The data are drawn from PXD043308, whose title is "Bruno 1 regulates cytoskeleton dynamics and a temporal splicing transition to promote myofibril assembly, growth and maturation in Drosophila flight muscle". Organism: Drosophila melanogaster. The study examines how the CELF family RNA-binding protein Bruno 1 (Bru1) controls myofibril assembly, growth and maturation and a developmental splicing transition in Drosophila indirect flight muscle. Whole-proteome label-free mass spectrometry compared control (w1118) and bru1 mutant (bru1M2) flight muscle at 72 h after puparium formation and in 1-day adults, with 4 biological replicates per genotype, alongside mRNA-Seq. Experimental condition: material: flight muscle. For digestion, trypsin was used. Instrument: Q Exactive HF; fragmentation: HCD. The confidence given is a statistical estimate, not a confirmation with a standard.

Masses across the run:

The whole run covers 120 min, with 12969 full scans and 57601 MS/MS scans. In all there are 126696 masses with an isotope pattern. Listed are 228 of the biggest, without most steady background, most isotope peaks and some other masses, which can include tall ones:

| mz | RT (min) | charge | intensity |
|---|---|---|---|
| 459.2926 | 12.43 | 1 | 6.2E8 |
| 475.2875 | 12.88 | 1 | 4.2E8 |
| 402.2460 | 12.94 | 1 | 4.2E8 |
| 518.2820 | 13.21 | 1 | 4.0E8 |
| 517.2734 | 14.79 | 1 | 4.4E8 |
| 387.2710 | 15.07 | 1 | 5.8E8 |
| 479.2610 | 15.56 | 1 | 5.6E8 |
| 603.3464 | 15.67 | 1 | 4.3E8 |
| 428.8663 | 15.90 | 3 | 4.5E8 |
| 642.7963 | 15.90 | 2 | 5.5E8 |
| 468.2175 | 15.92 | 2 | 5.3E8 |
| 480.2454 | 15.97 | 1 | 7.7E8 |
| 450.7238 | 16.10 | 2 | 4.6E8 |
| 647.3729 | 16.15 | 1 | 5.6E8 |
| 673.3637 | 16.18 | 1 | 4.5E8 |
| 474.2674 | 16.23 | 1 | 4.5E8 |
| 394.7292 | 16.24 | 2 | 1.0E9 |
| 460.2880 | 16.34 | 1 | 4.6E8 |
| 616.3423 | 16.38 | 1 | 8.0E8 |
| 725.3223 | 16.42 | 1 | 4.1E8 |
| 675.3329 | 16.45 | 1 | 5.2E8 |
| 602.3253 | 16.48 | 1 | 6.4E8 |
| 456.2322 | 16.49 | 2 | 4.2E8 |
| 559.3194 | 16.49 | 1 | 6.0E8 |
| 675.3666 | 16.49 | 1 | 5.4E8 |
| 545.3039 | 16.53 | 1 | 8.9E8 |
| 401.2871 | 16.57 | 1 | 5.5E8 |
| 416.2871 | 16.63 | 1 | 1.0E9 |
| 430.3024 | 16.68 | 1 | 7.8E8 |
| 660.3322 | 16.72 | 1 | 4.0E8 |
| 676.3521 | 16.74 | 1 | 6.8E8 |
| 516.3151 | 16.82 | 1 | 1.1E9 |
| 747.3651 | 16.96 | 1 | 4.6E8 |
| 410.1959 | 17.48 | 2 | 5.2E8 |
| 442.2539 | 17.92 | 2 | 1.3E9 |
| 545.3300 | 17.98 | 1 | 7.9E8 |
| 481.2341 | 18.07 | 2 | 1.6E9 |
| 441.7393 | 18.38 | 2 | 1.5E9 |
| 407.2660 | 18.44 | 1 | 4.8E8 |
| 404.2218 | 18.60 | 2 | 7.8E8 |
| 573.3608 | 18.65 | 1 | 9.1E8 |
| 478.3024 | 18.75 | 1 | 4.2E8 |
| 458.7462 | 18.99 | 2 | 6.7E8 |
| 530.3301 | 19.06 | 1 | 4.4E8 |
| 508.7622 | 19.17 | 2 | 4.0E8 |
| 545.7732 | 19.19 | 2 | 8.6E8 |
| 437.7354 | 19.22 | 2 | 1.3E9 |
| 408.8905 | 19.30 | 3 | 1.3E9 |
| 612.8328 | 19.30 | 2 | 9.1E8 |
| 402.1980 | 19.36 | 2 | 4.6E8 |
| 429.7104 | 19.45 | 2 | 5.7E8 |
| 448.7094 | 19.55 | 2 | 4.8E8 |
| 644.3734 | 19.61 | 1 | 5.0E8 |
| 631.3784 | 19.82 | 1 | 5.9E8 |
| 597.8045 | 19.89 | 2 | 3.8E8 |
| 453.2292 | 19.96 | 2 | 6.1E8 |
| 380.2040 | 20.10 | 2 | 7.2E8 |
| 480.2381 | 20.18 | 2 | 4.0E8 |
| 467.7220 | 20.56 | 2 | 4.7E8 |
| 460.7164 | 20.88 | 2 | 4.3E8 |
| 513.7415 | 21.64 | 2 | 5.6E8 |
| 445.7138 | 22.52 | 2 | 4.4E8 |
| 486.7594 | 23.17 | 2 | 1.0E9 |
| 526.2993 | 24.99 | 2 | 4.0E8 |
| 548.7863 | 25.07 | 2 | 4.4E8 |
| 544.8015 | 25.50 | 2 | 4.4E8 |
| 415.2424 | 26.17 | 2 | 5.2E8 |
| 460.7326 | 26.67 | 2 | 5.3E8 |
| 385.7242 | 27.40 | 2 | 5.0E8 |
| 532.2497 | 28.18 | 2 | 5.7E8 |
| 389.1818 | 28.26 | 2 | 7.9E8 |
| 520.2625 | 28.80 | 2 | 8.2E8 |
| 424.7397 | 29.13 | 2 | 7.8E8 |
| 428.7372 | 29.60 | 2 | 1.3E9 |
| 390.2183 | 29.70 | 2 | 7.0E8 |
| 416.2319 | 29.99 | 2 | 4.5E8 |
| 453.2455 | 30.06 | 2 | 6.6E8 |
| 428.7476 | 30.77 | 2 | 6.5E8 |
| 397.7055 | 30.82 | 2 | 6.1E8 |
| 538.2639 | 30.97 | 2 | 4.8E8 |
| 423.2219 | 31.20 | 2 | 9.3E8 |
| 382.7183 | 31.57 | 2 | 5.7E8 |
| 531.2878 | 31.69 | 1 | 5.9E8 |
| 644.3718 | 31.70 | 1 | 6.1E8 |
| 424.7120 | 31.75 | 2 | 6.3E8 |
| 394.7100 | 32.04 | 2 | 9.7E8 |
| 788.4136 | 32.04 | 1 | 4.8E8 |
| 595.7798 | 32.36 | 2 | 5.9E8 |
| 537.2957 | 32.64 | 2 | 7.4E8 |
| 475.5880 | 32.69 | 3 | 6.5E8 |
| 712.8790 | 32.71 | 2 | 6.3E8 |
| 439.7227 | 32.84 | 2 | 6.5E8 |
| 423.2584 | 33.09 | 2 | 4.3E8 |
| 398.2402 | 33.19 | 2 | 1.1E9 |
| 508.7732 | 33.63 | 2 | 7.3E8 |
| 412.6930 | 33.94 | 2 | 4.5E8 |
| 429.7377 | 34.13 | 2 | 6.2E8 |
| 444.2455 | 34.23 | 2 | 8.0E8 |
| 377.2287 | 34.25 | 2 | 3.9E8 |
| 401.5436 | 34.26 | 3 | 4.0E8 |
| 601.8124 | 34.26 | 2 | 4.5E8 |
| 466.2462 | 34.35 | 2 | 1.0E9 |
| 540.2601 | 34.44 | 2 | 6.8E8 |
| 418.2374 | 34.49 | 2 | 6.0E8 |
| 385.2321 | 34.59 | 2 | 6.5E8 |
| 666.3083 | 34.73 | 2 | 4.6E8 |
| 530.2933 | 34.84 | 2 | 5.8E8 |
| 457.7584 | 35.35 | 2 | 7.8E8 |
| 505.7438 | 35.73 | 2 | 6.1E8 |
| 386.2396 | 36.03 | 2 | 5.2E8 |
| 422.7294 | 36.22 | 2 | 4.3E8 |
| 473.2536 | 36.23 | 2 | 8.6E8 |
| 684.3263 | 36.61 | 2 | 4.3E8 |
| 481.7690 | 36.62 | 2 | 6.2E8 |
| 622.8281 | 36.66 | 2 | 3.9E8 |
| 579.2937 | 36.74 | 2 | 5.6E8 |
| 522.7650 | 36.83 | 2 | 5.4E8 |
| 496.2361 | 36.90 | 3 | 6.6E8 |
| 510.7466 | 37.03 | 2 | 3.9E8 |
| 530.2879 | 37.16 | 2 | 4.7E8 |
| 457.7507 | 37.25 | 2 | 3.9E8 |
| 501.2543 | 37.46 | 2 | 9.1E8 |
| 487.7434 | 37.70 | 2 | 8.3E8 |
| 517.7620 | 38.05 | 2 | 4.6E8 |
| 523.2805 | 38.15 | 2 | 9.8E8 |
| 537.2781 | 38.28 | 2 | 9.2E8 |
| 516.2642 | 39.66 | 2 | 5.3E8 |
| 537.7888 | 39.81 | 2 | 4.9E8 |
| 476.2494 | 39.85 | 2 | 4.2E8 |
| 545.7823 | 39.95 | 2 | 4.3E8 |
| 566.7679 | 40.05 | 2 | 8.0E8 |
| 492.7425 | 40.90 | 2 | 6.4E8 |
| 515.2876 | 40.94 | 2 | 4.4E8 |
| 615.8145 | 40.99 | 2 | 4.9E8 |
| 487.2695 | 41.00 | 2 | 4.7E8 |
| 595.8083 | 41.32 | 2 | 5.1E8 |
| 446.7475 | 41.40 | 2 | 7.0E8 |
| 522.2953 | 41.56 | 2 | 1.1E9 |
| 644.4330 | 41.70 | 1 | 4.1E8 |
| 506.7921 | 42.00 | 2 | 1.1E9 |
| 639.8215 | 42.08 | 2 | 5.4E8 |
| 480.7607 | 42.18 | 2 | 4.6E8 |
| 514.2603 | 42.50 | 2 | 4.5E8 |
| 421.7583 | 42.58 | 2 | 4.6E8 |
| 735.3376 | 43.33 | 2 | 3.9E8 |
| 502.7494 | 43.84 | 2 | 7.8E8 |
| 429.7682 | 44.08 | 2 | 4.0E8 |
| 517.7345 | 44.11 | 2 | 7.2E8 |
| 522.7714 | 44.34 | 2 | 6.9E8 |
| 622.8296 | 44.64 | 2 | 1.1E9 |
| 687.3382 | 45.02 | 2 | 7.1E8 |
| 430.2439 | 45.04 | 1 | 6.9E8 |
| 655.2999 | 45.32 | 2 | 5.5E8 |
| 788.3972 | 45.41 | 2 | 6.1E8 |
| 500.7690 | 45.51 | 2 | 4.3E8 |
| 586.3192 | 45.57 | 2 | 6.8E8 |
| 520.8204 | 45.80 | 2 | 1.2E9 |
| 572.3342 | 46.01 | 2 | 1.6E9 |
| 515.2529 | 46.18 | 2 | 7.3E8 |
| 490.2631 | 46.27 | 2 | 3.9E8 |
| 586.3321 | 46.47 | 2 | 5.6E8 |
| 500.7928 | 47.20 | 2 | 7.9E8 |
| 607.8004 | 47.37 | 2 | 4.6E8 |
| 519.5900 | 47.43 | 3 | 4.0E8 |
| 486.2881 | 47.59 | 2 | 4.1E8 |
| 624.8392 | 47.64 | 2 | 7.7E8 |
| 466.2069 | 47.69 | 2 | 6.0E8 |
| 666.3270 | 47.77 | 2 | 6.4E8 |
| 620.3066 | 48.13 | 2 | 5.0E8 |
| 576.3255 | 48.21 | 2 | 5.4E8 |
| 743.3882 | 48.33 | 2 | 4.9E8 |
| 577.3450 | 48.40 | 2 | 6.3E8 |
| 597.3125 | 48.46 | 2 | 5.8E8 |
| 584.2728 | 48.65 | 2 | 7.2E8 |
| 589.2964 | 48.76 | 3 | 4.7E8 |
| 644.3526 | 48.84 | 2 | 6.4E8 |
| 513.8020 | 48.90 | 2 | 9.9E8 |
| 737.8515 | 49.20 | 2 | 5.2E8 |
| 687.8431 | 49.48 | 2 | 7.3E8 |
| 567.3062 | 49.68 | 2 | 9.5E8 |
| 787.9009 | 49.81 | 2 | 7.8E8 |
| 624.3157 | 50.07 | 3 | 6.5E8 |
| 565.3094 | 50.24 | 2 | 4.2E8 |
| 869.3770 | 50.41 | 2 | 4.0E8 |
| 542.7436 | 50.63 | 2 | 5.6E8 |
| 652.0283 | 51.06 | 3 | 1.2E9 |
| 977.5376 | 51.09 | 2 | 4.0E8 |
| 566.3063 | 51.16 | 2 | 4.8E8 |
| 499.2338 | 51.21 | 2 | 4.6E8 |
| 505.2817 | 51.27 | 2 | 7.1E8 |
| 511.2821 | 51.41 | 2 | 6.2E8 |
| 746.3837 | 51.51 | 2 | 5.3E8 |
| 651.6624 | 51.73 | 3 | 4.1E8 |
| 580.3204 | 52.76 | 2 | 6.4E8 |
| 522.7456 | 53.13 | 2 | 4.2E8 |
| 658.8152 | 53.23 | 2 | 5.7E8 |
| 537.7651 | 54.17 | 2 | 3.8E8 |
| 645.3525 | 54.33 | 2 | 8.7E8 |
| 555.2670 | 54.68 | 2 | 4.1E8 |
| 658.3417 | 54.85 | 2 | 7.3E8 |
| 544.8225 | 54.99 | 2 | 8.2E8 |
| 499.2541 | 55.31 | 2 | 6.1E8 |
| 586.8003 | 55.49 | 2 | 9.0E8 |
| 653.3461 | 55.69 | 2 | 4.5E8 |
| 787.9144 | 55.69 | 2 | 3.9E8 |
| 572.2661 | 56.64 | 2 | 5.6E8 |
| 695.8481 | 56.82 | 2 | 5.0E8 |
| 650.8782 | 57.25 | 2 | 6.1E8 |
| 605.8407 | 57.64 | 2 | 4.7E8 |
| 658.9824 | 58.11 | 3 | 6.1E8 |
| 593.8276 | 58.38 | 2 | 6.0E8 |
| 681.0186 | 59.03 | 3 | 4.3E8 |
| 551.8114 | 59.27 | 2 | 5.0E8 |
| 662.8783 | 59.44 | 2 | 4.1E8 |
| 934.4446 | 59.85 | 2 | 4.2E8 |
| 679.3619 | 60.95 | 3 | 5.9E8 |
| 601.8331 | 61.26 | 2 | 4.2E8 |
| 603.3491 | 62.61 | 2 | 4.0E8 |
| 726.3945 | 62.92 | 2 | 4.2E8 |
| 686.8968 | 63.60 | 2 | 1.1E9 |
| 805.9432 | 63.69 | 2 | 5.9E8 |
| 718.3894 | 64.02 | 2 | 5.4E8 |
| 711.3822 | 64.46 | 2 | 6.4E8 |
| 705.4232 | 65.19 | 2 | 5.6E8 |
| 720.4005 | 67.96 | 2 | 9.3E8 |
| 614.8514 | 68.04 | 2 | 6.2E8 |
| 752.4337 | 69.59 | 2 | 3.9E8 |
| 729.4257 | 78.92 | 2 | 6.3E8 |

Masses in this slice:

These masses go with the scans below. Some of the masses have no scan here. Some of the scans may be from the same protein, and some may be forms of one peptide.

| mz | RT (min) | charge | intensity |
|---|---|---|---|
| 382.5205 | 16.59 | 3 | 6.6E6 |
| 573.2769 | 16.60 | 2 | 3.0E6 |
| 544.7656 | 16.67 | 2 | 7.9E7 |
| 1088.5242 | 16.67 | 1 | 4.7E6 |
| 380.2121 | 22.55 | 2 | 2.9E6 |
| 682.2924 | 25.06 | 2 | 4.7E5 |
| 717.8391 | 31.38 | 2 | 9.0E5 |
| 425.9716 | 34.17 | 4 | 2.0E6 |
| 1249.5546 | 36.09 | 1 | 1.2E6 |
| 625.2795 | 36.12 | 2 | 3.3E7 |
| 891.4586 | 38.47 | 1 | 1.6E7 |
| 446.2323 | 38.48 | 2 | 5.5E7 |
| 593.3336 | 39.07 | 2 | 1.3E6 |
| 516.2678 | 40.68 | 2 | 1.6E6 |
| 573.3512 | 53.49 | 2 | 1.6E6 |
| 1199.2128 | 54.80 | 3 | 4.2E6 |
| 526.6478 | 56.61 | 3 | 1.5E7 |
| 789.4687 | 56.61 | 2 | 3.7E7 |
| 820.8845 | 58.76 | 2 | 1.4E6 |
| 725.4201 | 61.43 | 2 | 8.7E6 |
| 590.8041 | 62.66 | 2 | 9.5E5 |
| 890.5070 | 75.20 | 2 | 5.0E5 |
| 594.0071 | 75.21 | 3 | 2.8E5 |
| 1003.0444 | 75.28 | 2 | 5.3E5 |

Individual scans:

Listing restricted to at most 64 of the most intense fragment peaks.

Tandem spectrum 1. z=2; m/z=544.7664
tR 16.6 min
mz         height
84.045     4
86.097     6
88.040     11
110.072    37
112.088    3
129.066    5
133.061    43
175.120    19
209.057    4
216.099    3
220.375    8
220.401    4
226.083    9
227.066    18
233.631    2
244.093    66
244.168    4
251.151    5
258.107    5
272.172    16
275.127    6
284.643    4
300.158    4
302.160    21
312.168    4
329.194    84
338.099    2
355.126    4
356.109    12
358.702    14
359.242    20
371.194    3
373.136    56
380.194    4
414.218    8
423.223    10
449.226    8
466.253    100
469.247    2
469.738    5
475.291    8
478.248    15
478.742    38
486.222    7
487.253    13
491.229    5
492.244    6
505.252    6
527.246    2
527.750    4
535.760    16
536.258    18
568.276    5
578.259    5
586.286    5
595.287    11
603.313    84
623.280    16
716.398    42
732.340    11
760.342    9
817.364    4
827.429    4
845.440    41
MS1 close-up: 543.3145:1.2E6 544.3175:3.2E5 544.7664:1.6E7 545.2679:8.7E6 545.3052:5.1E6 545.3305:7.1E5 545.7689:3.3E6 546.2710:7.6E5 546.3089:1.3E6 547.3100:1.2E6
Putative peptide: DQELHHGPR
Reliability: near certain
Close rivals: none
Source protein: GM23292p (ND-B17, Q9V3W2)
Labelled peaks:
ion	m/z
y(4)	466.25
y(5)	603.31
y(3)	329.19
b(2)	244.09
b(3)	373.14
y(6)	716.40
y(7)	845.44
y(8)-17^2	478.74
immonium H	110.07
y(5)^2	302.16
y(1)	175.12
parent-17^2	536.26
b(2)-17	227.07
y(2)	272.17
parent-18^2	535.76
b(5)	623.28
y(8)-18^2	478.25
y(6)^2	358.70
y(8)^2	487.25
b(3)-17	356.11
a(6)	732.34
a(5)	595.29
a(1)	88.04
y(7)^2	423.22
b(2)-18	226.08
b(6)	760.34
y(4)-17	449.23
y(7)-18^2	414.22
b(4)	486.22
immonium L/I	86.10
internal HH	275.13
internal LH	251.15
y(5)-17	586.29
internal QE	258.11
b(7)	817.36
y(3)-17	312.17
internal ELH	380.19
y(7)-18	827.43
immonium E-18	84.05
b(3)-18	355.13
a(2)	216.10
immonium R-17	112.09
internal QEL	371.19
y(4)^2	233.63

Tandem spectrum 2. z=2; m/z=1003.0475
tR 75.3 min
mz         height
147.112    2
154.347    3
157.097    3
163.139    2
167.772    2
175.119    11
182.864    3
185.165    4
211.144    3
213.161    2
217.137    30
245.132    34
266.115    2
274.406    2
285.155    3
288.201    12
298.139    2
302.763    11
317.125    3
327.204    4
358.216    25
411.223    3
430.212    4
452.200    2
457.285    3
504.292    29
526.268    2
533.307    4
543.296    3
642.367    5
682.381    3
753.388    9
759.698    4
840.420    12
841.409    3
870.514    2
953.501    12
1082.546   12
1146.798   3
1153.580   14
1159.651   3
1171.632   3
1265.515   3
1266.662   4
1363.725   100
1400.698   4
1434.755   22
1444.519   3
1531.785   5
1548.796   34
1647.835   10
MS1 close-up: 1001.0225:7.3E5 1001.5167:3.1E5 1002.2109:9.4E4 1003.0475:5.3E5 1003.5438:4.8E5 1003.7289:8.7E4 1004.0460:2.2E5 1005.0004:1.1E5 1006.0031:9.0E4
Putative peptide: MILVNAPLAELSGYSSALR
Reliability: near certain
Close rivals: none
Source protein: Ribosome-releasing factor 2, mitochondrial (mRRF2, Q9VCX4)
Labelled peaks:
ion	m/z
y(13)	1363.73
b(2)	245.13
y(15)	1548.80
a(2)	217.14
b(3)	358.22
y(14)	1434.76
y(11)	1153.58
y(9)	953.50
y(2)	288.20
y(10)	1082.55
y(8)	840.42
y(1)	175.12
y(7)	753.39
y(15)-17	1531.79
b(6)	642.37
internal LVN	327.20
y(5)	533.31
y(12)	1266.66
internal LV-28	185.17
internal PLAE	411.22
b(4)	457.29
internal PL	211.14
internal VNA	285.16
internal LV	213.16

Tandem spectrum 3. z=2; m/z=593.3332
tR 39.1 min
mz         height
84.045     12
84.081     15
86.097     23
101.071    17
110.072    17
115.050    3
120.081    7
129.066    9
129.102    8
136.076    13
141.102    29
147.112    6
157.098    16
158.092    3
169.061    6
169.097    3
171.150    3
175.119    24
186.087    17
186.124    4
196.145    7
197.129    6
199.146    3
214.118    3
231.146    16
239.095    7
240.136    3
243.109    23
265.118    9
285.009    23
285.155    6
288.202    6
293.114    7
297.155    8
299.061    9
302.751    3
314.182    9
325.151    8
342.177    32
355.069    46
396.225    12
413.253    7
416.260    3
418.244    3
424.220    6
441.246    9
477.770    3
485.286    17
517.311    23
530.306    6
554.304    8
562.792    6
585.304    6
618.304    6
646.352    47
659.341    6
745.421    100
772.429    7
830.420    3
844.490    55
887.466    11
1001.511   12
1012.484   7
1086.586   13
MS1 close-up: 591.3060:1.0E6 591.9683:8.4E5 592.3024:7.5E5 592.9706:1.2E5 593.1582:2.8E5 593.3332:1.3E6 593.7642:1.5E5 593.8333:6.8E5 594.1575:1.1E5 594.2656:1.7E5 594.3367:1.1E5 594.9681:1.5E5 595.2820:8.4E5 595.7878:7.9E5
Putative peptide: VGGQVVETQIR
Reliability: near certain
Close rivals: none
Source protein: Ribosome-releasing factor 2, mitochondrial (mRRF2, Q9VCX4)
Labelled peaks:
ion	m/z
y(6)	745.42
y(7)	844.49
y(5)	646.35
b(4)	342.18
y(1)	175.12
immonium L/I	86.10
internal GGQ	243.11
y(4)	517.31
internal GQ	186.09
immonium Q	101.07
b(2)	157.10
y(10)	1086.59
immonium E-18	84.05
a(4)	314.18
b(5)	441.25
a(2)	129.10
b(4)-17	325.15
a(5)	413.25
b(5)-17	424.22
y(2)	288.20
internal GQV	285.16
a(3)	186.12
y(1)-17	158.09
y(3)	416.26
internal VV-28	171.15
b(3)	214.12
y(8)-18^2	477.77
internal GG	115.05
internal VV	199.15

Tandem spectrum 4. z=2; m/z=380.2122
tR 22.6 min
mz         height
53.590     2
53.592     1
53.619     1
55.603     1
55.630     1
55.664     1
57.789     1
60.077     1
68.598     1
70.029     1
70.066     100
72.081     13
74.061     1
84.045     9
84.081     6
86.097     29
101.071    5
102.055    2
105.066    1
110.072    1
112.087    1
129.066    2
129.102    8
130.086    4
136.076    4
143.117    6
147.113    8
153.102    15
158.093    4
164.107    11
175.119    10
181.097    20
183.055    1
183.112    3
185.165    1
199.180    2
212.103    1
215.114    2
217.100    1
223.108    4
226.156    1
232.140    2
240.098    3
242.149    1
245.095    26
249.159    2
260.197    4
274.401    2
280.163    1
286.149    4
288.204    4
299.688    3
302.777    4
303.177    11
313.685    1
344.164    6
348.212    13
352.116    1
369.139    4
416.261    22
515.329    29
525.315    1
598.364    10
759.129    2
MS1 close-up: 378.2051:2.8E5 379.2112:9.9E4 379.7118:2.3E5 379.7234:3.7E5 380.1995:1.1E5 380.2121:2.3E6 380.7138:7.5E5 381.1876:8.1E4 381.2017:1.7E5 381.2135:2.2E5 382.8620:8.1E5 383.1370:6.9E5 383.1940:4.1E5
Putative peptide: PM[Oxidation]VIAGR
Reliability: near certain
Close rivals: none
Source protein: GM23292p (ND-B17, Q9V3W2)
Labelled peaks:
ion	m/z
immonium P	70.07
y(5)	515.33
immonium L/I	86.10
b(2)	245.10
y(4)	416.26
b(2)-64	181.10
parent-64^2	348.21
immonium V	72.08
y(3)	303.18
y(1)	175.12
y(6)-64	598.36
b(3)	344.16
internal AG-28	101.07
y(1)-17	158.09
y(3)-17	286.15
y(2)	232.14
internal AG	129.07
y(2)-17	215.11
immonium R-17	112.09
internal IAG	242.15
b(3)-64	280.16
a(2)	217.10

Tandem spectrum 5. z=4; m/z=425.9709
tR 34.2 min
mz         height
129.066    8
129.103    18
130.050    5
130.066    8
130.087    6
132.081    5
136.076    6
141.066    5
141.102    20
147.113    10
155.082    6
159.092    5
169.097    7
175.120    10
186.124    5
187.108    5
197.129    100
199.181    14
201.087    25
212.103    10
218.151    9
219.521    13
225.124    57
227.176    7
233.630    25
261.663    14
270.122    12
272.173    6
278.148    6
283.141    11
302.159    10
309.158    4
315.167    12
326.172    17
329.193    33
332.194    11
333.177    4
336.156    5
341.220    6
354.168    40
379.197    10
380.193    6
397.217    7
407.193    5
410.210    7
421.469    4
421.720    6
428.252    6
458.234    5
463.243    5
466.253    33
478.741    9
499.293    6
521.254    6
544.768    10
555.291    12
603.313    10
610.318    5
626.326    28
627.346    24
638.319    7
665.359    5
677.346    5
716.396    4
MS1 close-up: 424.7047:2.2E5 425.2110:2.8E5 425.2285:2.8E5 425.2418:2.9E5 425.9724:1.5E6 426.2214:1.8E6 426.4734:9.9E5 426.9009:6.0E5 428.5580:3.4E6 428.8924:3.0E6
Putative peptide: QWLK[Carbamidomethyl]DQELHHGPR
Reliability: long shot
Close rivals: [Carbamidomethyl]-QWLKDQELHHGPR (long shot)
These differ only in where the modification sits.
Source protein: GM23292p (ND-B17, Q9V3W2), if the peptide is right
Labelled peaks, taking the likeliest candidate:
ion	m/z
y(3)	329.19
y(4)	466.25
y(4)^2	233.63
y(5)	603.31
y(1)	175.12
y(9)^2	544.77
y(5)^2	302.16
y(8)-17^2	478.74
y(2)	272.17
parent-17^4	421.72
internal ELH	380.19
b(10)^3	458.23
immonium W	159.09
y(6)	716.40
parent-18^4	421.47

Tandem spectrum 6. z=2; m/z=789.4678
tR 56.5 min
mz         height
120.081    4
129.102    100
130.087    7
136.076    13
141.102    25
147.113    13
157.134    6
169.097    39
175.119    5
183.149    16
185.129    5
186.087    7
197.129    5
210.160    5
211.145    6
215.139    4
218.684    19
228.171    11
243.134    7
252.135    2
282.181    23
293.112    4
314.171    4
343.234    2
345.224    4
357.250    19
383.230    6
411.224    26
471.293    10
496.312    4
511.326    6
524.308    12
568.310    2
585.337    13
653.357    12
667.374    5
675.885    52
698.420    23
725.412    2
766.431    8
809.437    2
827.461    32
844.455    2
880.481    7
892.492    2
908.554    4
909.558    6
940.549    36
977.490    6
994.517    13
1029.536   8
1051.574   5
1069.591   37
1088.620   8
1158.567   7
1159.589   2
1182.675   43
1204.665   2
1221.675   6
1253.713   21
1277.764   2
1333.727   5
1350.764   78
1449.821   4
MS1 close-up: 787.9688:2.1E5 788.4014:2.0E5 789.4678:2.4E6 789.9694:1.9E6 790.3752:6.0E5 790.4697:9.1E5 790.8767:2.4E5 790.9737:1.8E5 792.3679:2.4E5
Putative peptide: KVPALELELNNPIK
Reliability: near certain
Close rivals: none
Source protein: GM23292p (ND-B17, Q9V3W2)
Labelled peaks:
ion	m/z
y(1)-18	129.10
y(12)	1350.76
y(12)^2	675.89
y(10)	1182.68
internal PA	169.10
y(9)	1069.59
y(8)	940.55
y(7)	827.46
internal PALE	411.22
internal PA-28	141.10
y(6)	698.42
internal PAL	282.18
y(11)	1253.71
y(3)	357.25
y(1)	147.11
y(5)	585.34
internal PALEL	524.31
b(2)	228.17
y(4)	471.29
y(1)-17	130.09
internal LE	243.13
b(2)-17	211.15
internal AL-28	157.13
b(11)	1221.68
y(12)-17^2	667.37
internal AL	185.13
internal VP	197.13
y(9)-18	1051.57
b(2)-18	210.16
y(12)-17	1333.73
internal LE-28	215.14
y(13)	1449.82
internal ALE	314.17
y(5)-17	568.31
b(11)-17	1204.67

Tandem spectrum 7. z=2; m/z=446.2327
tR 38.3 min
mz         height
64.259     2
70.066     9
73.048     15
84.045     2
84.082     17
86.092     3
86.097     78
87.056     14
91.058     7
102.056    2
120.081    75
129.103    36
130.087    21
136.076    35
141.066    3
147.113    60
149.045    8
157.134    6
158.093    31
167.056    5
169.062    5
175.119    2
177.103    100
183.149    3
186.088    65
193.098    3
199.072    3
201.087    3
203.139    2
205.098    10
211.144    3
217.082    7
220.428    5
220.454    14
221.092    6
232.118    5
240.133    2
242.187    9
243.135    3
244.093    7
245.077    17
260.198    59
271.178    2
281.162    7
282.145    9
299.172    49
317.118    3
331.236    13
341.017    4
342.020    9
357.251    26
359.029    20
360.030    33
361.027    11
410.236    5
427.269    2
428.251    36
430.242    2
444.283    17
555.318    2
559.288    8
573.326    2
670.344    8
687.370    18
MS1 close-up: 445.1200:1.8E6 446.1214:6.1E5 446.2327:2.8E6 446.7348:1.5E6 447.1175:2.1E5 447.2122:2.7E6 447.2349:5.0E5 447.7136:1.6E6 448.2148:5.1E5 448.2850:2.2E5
Putative peptide: GFNESPLK
Reliability: near certain
Close rivals: none
Source protein: GM23292p (ND-B17, Q9V3W2)
Labelled peaks:
ion	m/z
a(2)	177.10
immonium L/I	86.10
immonium F	120.08
y(1)	147.11
y(2)	260.20
y(1)-18	129.10
y(3)	357.25
y(1)-17	130.09
y(6)	687.37
immonium K-17	84.08
y(4)	444.28
immonium N	87.06
b(2)	205.10
y(2)-18	242.19
immonium P	70.07
y(6)-17	670.34
internal ES	217.08
internal NE	244.09
internal PL	211.14
internal ES-18	199.07
internal PL-28	183.15
immonium E-18	84.05
y(5)	573.33
immonium E	102.06
y(5)-18	555.32

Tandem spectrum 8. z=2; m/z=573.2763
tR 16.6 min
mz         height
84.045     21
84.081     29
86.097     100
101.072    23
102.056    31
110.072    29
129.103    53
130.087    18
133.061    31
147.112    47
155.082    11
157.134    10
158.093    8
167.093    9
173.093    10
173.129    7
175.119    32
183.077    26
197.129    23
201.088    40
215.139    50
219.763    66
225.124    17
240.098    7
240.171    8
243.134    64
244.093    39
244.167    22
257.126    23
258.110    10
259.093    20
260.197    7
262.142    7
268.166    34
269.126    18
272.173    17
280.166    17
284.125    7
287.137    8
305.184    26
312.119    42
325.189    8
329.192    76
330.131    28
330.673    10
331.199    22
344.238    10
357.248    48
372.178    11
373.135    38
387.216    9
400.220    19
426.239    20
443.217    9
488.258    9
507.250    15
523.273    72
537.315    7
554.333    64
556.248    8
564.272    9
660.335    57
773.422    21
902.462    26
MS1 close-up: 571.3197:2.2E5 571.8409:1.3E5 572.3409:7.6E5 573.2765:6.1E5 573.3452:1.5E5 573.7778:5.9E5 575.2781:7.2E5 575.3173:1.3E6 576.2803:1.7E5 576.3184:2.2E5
Compared with scan 1, the neutral mass is about 57.02 Da heavier. Recurring here: that scan's b(2), b(3), y(1), y(2) and y(3). Moved by the same mass, divided by the ion's charge: scan 1's y(4) to 523.27, y(4)^2 to 262.14, y(5) to 660.34, y(5)^2 to 330.67, y(6) to 773.42.
Putative peptide: DQELHH[Carbamidomethyl]GPR
Reliability: very likely
Close rivals: none
Source protein: GM23292p (ND-B17, Q9V3W2)
Labelled peaks:
ion	m/z
immonium L/I	86.10
y(3)	329.19
y(4)	523.27
y(5)	660.34
b(2)	244.09
b(3)	373.14
y(1)	175.12
immonium E	102.06
immonium H	110.07
y(7)	902.46
immonium Q	101.07
immonium E-18	84.05
y(6)	773.42
y(2)	272.17
y(8)-17^2	507.25
y(5)^2	330.67
y(7)-17^2	443.22
parent-18^2	564.27
y(6)^2	387.22
y(1)-17	158.09
y(4)^2	262.14

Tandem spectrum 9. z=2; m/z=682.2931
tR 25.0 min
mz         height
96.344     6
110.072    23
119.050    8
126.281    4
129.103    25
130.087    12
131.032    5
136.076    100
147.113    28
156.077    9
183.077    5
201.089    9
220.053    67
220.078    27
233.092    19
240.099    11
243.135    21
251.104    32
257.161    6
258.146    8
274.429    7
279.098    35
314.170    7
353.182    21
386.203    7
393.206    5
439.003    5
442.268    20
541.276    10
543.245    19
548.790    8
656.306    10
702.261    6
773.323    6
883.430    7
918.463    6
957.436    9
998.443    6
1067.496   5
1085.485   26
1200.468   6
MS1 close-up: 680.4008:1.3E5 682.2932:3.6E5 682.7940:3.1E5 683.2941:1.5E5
Putative peptide: YDSDNLDHEQK
Reliability: near certain
Close rivals: none
Source protein: LD01482p (Elmod, Q9VI65)
Labelled peaks:
ion	m/z
immonium Y	136.08
b(2)	279.10
a(2)	251.10
y(1)	147.11
y(9)	1085.49
y(1)-18	129.10
immonium H	110.07
y(9)^2	543.25
y(1)-17	130.09
y(5)	656.31
y(4)	541.28
y(2)-17	258.15
y(3)-18	386.20
y(7)	883.43
y(2)-18	257.16
y(8)	998.44
y(9)-18	1067.50

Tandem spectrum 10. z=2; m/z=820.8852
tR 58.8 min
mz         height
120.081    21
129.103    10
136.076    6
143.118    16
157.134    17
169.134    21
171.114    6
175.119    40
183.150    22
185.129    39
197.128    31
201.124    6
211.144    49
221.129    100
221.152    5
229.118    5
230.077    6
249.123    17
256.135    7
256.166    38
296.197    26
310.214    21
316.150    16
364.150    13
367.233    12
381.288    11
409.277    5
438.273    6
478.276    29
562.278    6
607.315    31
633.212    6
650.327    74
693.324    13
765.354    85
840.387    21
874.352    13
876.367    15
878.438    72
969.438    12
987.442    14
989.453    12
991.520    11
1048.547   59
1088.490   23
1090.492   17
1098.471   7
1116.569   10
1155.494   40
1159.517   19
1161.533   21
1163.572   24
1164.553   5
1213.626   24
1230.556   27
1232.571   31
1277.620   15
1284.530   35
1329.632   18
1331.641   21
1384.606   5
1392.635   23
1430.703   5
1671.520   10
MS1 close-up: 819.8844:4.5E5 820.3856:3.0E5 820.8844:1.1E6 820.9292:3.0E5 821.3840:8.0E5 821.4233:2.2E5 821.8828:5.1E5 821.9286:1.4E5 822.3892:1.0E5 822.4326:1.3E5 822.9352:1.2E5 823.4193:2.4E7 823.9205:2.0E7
Putative peptide: none found

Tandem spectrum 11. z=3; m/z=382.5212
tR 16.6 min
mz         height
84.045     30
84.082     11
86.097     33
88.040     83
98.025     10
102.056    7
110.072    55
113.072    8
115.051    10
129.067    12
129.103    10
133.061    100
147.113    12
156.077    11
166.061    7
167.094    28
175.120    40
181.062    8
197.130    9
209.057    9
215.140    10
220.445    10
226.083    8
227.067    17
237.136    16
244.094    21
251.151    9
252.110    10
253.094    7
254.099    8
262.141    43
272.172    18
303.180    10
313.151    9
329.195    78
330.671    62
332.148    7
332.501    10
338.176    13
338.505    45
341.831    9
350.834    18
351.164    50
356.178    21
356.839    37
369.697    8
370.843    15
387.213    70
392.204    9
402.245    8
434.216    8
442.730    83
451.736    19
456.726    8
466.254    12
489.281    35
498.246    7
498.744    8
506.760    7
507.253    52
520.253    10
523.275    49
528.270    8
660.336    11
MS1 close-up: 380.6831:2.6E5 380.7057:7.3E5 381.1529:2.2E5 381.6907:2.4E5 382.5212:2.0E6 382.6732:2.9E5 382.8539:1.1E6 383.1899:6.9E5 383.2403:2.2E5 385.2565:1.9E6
Same neutral mass as scan 8, in a different charge state and at about the same time. Recurring here: scan 8's y(1), y(2), y(3), y(4), y(4)^2, y(5), y(5)^2 and y(6)^2.
Putative peptide: DQELHH[Carbamidomethyl]GPR
Reliability: likely
Close rivals: none
Source protein: GM23292p (ND-B17, Q9V3W2), if the peptide is right
Labelled peaks:
ion	m/z
y(7)-18^2	442.73
a(1)	88.04
y(3)	329.20
y(6)^2	387.21
y(5)^2	330.67
immonium H	110.07
y(8)-17^2	507.25
y(4)	523.28
y(4)^2	262.14
y(1)	175.12
immonium L/I	86.10
immonium E-18	84.05
b(2)	244.09
y(7)^2	451.74
y(2)	272.17
b(2)-17	227.07
y(5)	660.34
internal H[Carbamidomethyl]G	252.11
internal LH	251.15
b(2)-18	226.08
immonium E	102.06
y(8)-18^2	506.76
internal HH[Carbamidomethyl]	332.15

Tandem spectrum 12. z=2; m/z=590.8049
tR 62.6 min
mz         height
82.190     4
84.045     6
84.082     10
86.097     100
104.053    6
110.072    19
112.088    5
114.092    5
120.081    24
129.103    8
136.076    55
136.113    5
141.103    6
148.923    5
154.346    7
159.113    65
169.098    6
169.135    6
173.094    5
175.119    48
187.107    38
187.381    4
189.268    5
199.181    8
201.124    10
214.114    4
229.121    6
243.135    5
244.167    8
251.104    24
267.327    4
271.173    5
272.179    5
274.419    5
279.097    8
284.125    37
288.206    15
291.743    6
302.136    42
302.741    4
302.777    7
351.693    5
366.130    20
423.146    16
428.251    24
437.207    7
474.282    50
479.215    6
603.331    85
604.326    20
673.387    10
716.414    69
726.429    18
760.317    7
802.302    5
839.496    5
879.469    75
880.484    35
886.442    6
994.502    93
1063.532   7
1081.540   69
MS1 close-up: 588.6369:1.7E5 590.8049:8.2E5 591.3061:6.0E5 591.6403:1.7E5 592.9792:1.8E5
Putative peptide: VSDYLEWIR
Reliability: near certain
Close rivals: none
Source protein: FI16825p1 (CG18180-RA, H0RNA2)
Labelled peaks:
ion	m/z
immonium L/I	86.10
y(7)	994.50
y(4)	603.33
y(6)	879.47
y(8)	1081.54
y(5)	716.41
a(2)	159.11
immonium Y	136.08
y(3)	474.28
y(1)	175.12
b(3)	302.14
b(2)	187.11
b(3)-18	284.13
internal DY-28	251.10
internal SDY	366.13
y(2)	288.21
internal DY	279.10
y(8)-18	1063.53
internal SDYL	479.22
b(2)-18	169.10
immonium E-18	84.05
immonium R-17	112.09
y(2)-17	271.17
internal LE	243.14

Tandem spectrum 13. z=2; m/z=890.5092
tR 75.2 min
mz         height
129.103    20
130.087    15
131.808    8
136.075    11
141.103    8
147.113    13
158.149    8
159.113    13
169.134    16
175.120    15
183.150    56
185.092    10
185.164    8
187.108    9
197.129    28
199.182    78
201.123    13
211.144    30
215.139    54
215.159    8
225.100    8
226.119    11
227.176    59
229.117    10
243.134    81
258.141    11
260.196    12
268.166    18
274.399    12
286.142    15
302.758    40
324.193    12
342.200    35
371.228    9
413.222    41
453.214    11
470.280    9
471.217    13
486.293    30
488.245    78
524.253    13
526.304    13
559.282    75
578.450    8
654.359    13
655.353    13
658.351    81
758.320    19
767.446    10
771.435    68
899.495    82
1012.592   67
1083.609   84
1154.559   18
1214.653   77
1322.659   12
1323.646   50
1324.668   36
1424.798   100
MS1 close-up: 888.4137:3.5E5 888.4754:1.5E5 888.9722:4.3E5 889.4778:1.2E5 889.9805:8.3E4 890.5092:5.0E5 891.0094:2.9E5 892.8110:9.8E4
Putative peptide: LLEPIMALQIVAPSER
Reliability: near certain
Close rivals: none
Source protein: Ribosome-releasing factor 2, mitochondrial (mRRF2, Q9VCX4)
Labelled peaks:
ion	m/z
y(13)	1424.80
y(10)	1083.61
y(8)	899.50
internal LE	243.13
y(6)	658.35
a(2)	199.18
y(4)	488.25
y(11)	1214.65
y(5)	559.28
y(7)	771.44
y(9)	1012.59
b(2)	227.18
internal PI-28	183.15
internal LE-28	215.14
internal PIMA	413.22
internal PI	211.14
internal VAP	268.17
y(1)	175.12
internal PIMAL	526.30
internal PIMALQ	654.36
y(4)-17	471.22
internal PS	185.09

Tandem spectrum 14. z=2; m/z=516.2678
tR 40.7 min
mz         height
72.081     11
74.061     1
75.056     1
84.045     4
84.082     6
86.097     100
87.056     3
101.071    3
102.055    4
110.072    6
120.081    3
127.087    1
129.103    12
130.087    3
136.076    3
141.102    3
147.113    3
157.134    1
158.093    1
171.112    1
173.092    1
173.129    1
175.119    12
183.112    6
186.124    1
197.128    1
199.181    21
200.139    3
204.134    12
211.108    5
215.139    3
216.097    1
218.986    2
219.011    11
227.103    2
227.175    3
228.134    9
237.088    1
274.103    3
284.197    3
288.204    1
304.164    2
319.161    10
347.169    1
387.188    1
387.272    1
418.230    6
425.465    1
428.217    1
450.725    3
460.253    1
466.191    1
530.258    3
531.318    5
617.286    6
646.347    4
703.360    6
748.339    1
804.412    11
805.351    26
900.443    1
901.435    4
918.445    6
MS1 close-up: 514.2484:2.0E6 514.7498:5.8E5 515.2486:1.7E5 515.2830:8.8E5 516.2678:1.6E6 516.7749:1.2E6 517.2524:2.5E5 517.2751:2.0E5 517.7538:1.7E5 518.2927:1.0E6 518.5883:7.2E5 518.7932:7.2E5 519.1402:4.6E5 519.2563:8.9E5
Putative peptide: LIGMSPEER
Reliability: very likely
Close rivals: none
Source protein: GM23292p (ND-B17, Q9V3W2)
Labelled peaks:
ion	m/z
immonium L/I	86.10
y(7)	805.35
a(2)	199.18
y(1)	175.12
y(5)	617.29
immonium E-18	84.05
immonium E	102.06
b(2)	227.18
y(4)	530.26
b(3)	284.20
internal PE	227.10
y(2)	304.16
y(1)-17	158.09
internal IG	171.11

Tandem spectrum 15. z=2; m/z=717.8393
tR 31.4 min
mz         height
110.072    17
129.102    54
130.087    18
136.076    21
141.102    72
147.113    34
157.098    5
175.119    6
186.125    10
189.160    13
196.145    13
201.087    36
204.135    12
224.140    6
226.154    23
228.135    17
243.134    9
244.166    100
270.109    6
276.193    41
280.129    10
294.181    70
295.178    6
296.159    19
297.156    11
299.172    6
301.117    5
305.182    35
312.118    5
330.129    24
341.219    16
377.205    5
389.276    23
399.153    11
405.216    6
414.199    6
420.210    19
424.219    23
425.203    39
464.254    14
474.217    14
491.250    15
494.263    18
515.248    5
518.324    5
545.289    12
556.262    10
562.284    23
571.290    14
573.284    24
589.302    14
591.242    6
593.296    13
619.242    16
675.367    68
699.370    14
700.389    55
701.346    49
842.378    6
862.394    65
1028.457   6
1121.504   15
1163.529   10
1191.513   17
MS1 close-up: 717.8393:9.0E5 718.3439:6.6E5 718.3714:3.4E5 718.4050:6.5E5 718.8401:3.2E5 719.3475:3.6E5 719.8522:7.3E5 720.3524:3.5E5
Putative peptide: K[Carbamidomethyl]QC[Carbamidomethyl]VPGDEGYPK
Reliability: very likely
Close rivals: none
Source protein: GM23292p (ND-B17, Q9V3W2)
Labelled peaks:
ion	m/z
y(2)	244.17
y(8)	862.39
y(1)-18	129.10
y(1)	147.11
b(4)	573.28
y(2)-18	226.15
immonium Y	136.08
y(1)-17	130.09
b(10)	1191.51
internal PGDEGY	619.24
y(10)	1121.50
y(4)	464.25
b(3)	474.22
y(5)	593.30
a(4)	545.29
b(2)-17	297.16
internal PGDE	399.15
b(4)-17	556.26
internal PGD	270.11
b(9)	1028.46
b(7)	842.38

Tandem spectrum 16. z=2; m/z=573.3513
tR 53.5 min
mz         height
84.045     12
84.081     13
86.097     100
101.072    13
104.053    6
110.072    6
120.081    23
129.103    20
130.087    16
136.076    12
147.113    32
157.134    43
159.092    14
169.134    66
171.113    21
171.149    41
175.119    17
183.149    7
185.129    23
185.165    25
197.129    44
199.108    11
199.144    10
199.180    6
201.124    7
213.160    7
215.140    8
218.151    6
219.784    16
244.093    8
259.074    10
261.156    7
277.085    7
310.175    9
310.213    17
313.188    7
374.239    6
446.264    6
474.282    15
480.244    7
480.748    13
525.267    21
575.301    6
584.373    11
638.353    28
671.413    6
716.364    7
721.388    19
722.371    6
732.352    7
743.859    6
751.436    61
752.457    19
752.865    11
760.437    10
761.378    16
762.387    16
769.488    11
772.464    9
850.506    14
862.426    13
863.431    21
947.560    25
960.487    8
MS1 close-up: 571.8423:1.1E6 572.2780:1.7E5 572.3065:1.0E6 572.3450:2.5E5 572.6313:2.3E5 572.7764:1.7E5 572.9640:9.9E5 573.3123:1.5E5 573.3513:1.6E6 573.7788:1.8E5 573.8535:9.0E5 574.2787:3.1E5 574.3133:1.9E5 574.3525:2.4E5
Putative peptide: VVPVLLGSAYK
Reliability: near certain
Close rivals: none
Source protein: Ribosome-releasing factor 2, mitochondrial (mRRF2, Q9VCX4)
Labelled peaks:
ion	m/z
immonium L/I	86.10
y(7)	751.44
a(2)	171.15
y(1)	147.11
y(6)	638.35
y(9)	947.56
y(5)	525.27
y(1)-18	129.10
internal PVL	310.21
y(1)-17	130.09
y(9)^2	474.28
y(8)	850.51
immonium K-17	84.08
immonium Y	136.08
b(2)	199.14
y(2)	310.18

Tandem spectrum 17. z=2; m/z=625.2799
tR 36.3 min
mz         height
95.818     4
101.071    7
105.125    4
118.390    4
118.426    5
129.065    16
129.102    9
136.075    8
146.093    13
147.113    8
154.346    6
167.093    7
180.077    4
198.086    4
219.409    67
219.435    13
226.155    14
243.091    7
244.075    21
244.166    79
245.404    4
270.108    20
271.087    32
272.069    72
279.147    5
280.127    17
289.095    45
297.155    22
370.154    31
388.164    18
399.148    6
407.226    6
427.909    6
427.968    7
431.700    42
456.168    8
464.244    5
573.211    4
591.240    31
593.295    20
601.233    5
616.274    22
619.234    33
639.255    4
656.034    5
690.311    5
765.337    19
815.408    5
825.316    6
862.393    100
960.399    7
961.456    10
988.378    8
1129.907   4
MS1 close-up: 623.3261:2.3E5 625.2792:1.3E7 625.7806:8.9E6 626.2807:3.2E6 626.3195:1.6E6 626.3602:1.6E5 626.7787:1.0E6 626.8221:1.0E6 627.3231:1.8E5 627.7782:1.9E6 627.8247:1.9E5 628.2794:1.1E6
Relative to scan 15, this peptide measures about 185.12 Da lighter. Shared peaks include that scan's y(1), y(2), y(4), y(5) and y(8). Moved by the same mass: that scan's b(3) to 289.10 (b(2) here), b(4) to 388.16 (b(3) here).
Putative peptide: QC[Carbamidomethyl]VPGDEGYPK
Reliability: near certain
Close rivals: none
Source protein: GM23292p (ND-B17, Q9V3W2)
Labelled peaks:
ion	m/z
y(8)	862.39
y(2)	244.17
b(2)-17	272.07
b(2)	289.10
y(8)^2	431.70
internal PGDEGY	619.23
b(2)-18	271.09
b(3)-18	370.15
parent-18^2	616.27
y(5)^2	297.16
internal PGD	270.11
y(5)	593.30
y(7)	765.34
b(3)	388.16
y(2)-18	226.16
y(9)	961.46
y(1)-18	129.10
b(9)-18	988.38
immonium Y	136.08
y(1)	147.11
a(1)	101.07
internal PGDE	399.15
y(3)	407.23
b(8)-18	825.32
y(4)	464.24
y(6)-18	690.31
b(6)-18	639.26

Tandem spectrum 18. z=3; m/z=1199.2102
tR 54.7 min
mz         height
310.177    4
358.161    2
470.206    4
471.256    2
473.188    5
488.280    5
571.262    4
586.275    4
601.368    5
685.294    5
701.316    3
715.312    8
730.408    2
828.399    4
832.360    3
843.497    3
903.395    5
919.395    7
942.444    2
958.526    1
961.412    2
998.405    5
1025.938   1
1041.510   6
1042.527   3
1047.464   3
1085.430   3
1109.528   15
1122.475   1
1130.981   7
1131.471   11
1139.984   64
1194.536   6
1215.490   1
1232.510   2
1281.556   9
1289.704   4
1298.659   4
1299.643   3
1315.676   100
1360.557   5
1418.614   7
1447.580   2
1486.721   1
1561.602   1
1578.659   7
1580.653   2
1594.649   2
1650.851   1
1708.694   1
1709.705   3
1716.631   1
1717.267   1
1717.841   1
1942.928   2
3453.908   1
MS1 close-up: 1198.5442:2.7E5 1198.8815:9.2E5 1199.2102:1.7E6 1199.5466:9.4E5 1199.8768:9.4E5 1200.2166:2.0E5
Putative peptide: none found

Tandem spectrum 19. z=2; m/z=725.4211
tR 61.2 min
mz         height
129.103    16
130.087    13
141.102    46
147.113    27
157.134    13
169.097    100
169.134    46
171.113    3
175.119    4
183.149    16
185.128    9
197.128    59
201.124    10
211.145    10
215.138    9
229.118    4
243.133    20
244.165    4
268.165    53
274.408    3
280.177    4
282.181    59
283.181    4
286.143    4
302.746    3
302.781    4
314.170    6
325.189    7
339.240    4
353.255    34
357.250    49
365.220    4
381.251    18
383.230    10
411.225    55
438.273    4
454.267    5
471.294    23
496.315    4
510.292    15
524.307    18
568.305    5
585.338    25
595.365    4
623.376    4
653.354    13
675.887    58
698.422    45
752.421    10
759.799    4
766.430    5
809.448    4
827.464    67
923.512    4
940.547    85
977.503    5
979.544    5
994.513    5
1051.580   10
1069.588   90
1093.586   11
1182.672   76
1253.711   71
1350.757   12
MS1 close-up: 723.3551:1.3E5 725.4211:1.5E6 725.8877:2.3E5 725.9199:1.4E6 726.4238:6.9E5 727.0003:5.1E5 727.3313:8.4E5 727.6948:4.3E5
Compared with scan 6, the neutral mass is about 128.09 Da lighter. Shared peaks include that scan's y(6), y(7), y(8), y(9), y(10), y(11), y(12) and y(12)^2. Moved by the same mass: scan 6's b(11) to 1093.59 (b(10) here).
Putative peptide: VPALELELNNPIK
Reliability: near certain
Close rivals: none
Source protein: GM23292p (ND-B17, Q9V3W2)
Labelled peaks:
ion	m/z
internal PA	169.10
y(9)	1069.59
y(8)	940.55
y(10)	1182.67
y(11)	1253.71
y(7)	827.46
internal PAL	282.18
b(2)	197.13
y(12)^2	675.89
internal PALE	411.23
b(3)	268.17
y(3)	357.25
internal PA-28	141.10
a(2)	169.13
y(6)	698.42
a(4)	353.26
y(1)	147.11
y(5)	585.34
y(4)	471.29
internal LE	243.13
internal PALEL	524.31
b(4)	381.25
y(1)-18	129.10
internal PI-28	183.15
b(5)	510.29
internal AL-28	157.13
internal PALELE	653.35
y(1)-17	130.09
y(12)	1350.76
b(10)	1093.59
b(7)	752.42
y(9)-18	1051.58
internal PI	211.15
internal AL	185.13
internal LE-28	215.14
internal NPI	325.19
internal ALE	314.17
b(9)	979.54
y(5)-17	568.31
y(4)-17	454.27
y(8)-17	923.51
y(3)-18	339.24
y(7)-18	809.45
b(6)	623.38

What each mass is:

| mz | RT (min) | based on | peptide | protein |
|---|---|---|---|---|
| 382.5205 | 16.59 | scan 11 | DQELHH[Carbamidomethyl]GPR (uncertain) | ND-B17, if the peptide is right |
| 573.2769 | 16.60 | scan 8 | DQELHH[Carbamidomethyl]GPR | ND-B17 |
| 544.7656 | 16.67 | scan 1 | DQELHHGPR | ND-B17 |
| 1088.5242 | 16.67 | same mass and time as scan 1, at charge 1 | DQELHHGPR | ND-B17 |
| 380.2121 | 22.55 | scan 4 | PM[Oxidation]VIAGR | ND-B17 |
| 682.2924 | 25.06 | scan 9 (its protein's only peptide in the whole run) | YDSDNLDHEQK | Elmod (rests on one peptide) |
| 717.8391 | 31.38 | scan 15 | K[Carbamidomethyl]QC[Carbamidomethyl]VPGDEGYPK | ND-B17 |
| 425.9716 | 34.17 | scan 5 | QWLK[Carbamidomethyl]DQELHHGPR (only a guess) | ND-B17, if the peptide is right |
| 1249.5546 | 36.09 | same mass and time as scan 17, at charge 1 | QC[Carbamidomethyl]VPGDEGYPK | ND-B17 |
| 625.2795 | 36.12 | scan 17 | QC[Carbamidomethyl]VPGDEGYPK | ND-B17 |
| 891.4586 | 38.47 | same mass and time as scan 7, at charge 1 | GFNESPLK | ND-B17 |
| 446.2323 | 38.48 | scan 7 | GFNESPLK | ND-B17 |
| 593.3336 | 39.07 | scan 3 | VGGQVVETQIR | mRRF2 |
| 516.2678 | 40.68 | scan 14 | LIGMSPEER | ND-B17 |
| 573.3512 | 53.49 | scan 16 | VVPVLLGSAYK | mRRF2 |
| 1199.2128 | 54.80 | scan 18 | not assigned | - |
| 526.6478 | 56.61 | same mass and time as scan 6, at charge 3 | KVPALELELNNPIK | ND-B17 |
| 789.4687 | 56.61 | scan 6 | KVPALELELNNPIK | ND-B17 |
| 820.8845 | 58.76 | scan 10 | not assigned | - |
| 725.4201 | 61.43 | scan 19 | VPALELELNNPIK | ND-B17 |
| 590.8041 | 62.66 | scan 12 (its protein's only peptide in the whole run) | VSDYLEWIR | FI16825p1 (H0RNA2) (rests on one peptide) |
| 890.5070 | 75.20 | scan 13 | LLEPIMALQIVAPSER | mRRF2 |
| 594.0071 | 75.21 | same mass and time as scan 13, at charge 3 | LLEPIMALQIVAPSER | mRRF2 |
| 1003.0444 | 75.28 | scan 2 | MILVNAPLAELSGYSSALR | mRRF2 |

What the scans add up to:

- Scans 1, 4, 6, 7, 8, 14, 15, 17 and 19: 8 peptides of GM23292p (ND-B17, Q9V3W2). These scans cover residues 14-20, 28-36, 45-67, 134-145 and 159-166 of its 167 residues. Scans 5 and 11 may belong here too.
- Scans 2, 3, 13 and 16: 4 peptides of Ribosome-releasing factor 2, mitochondrial (mRRF2, Q9VCX4). These scans cover residues 281-291, 601-611, 645-660 and 687-705 of its 740 residues.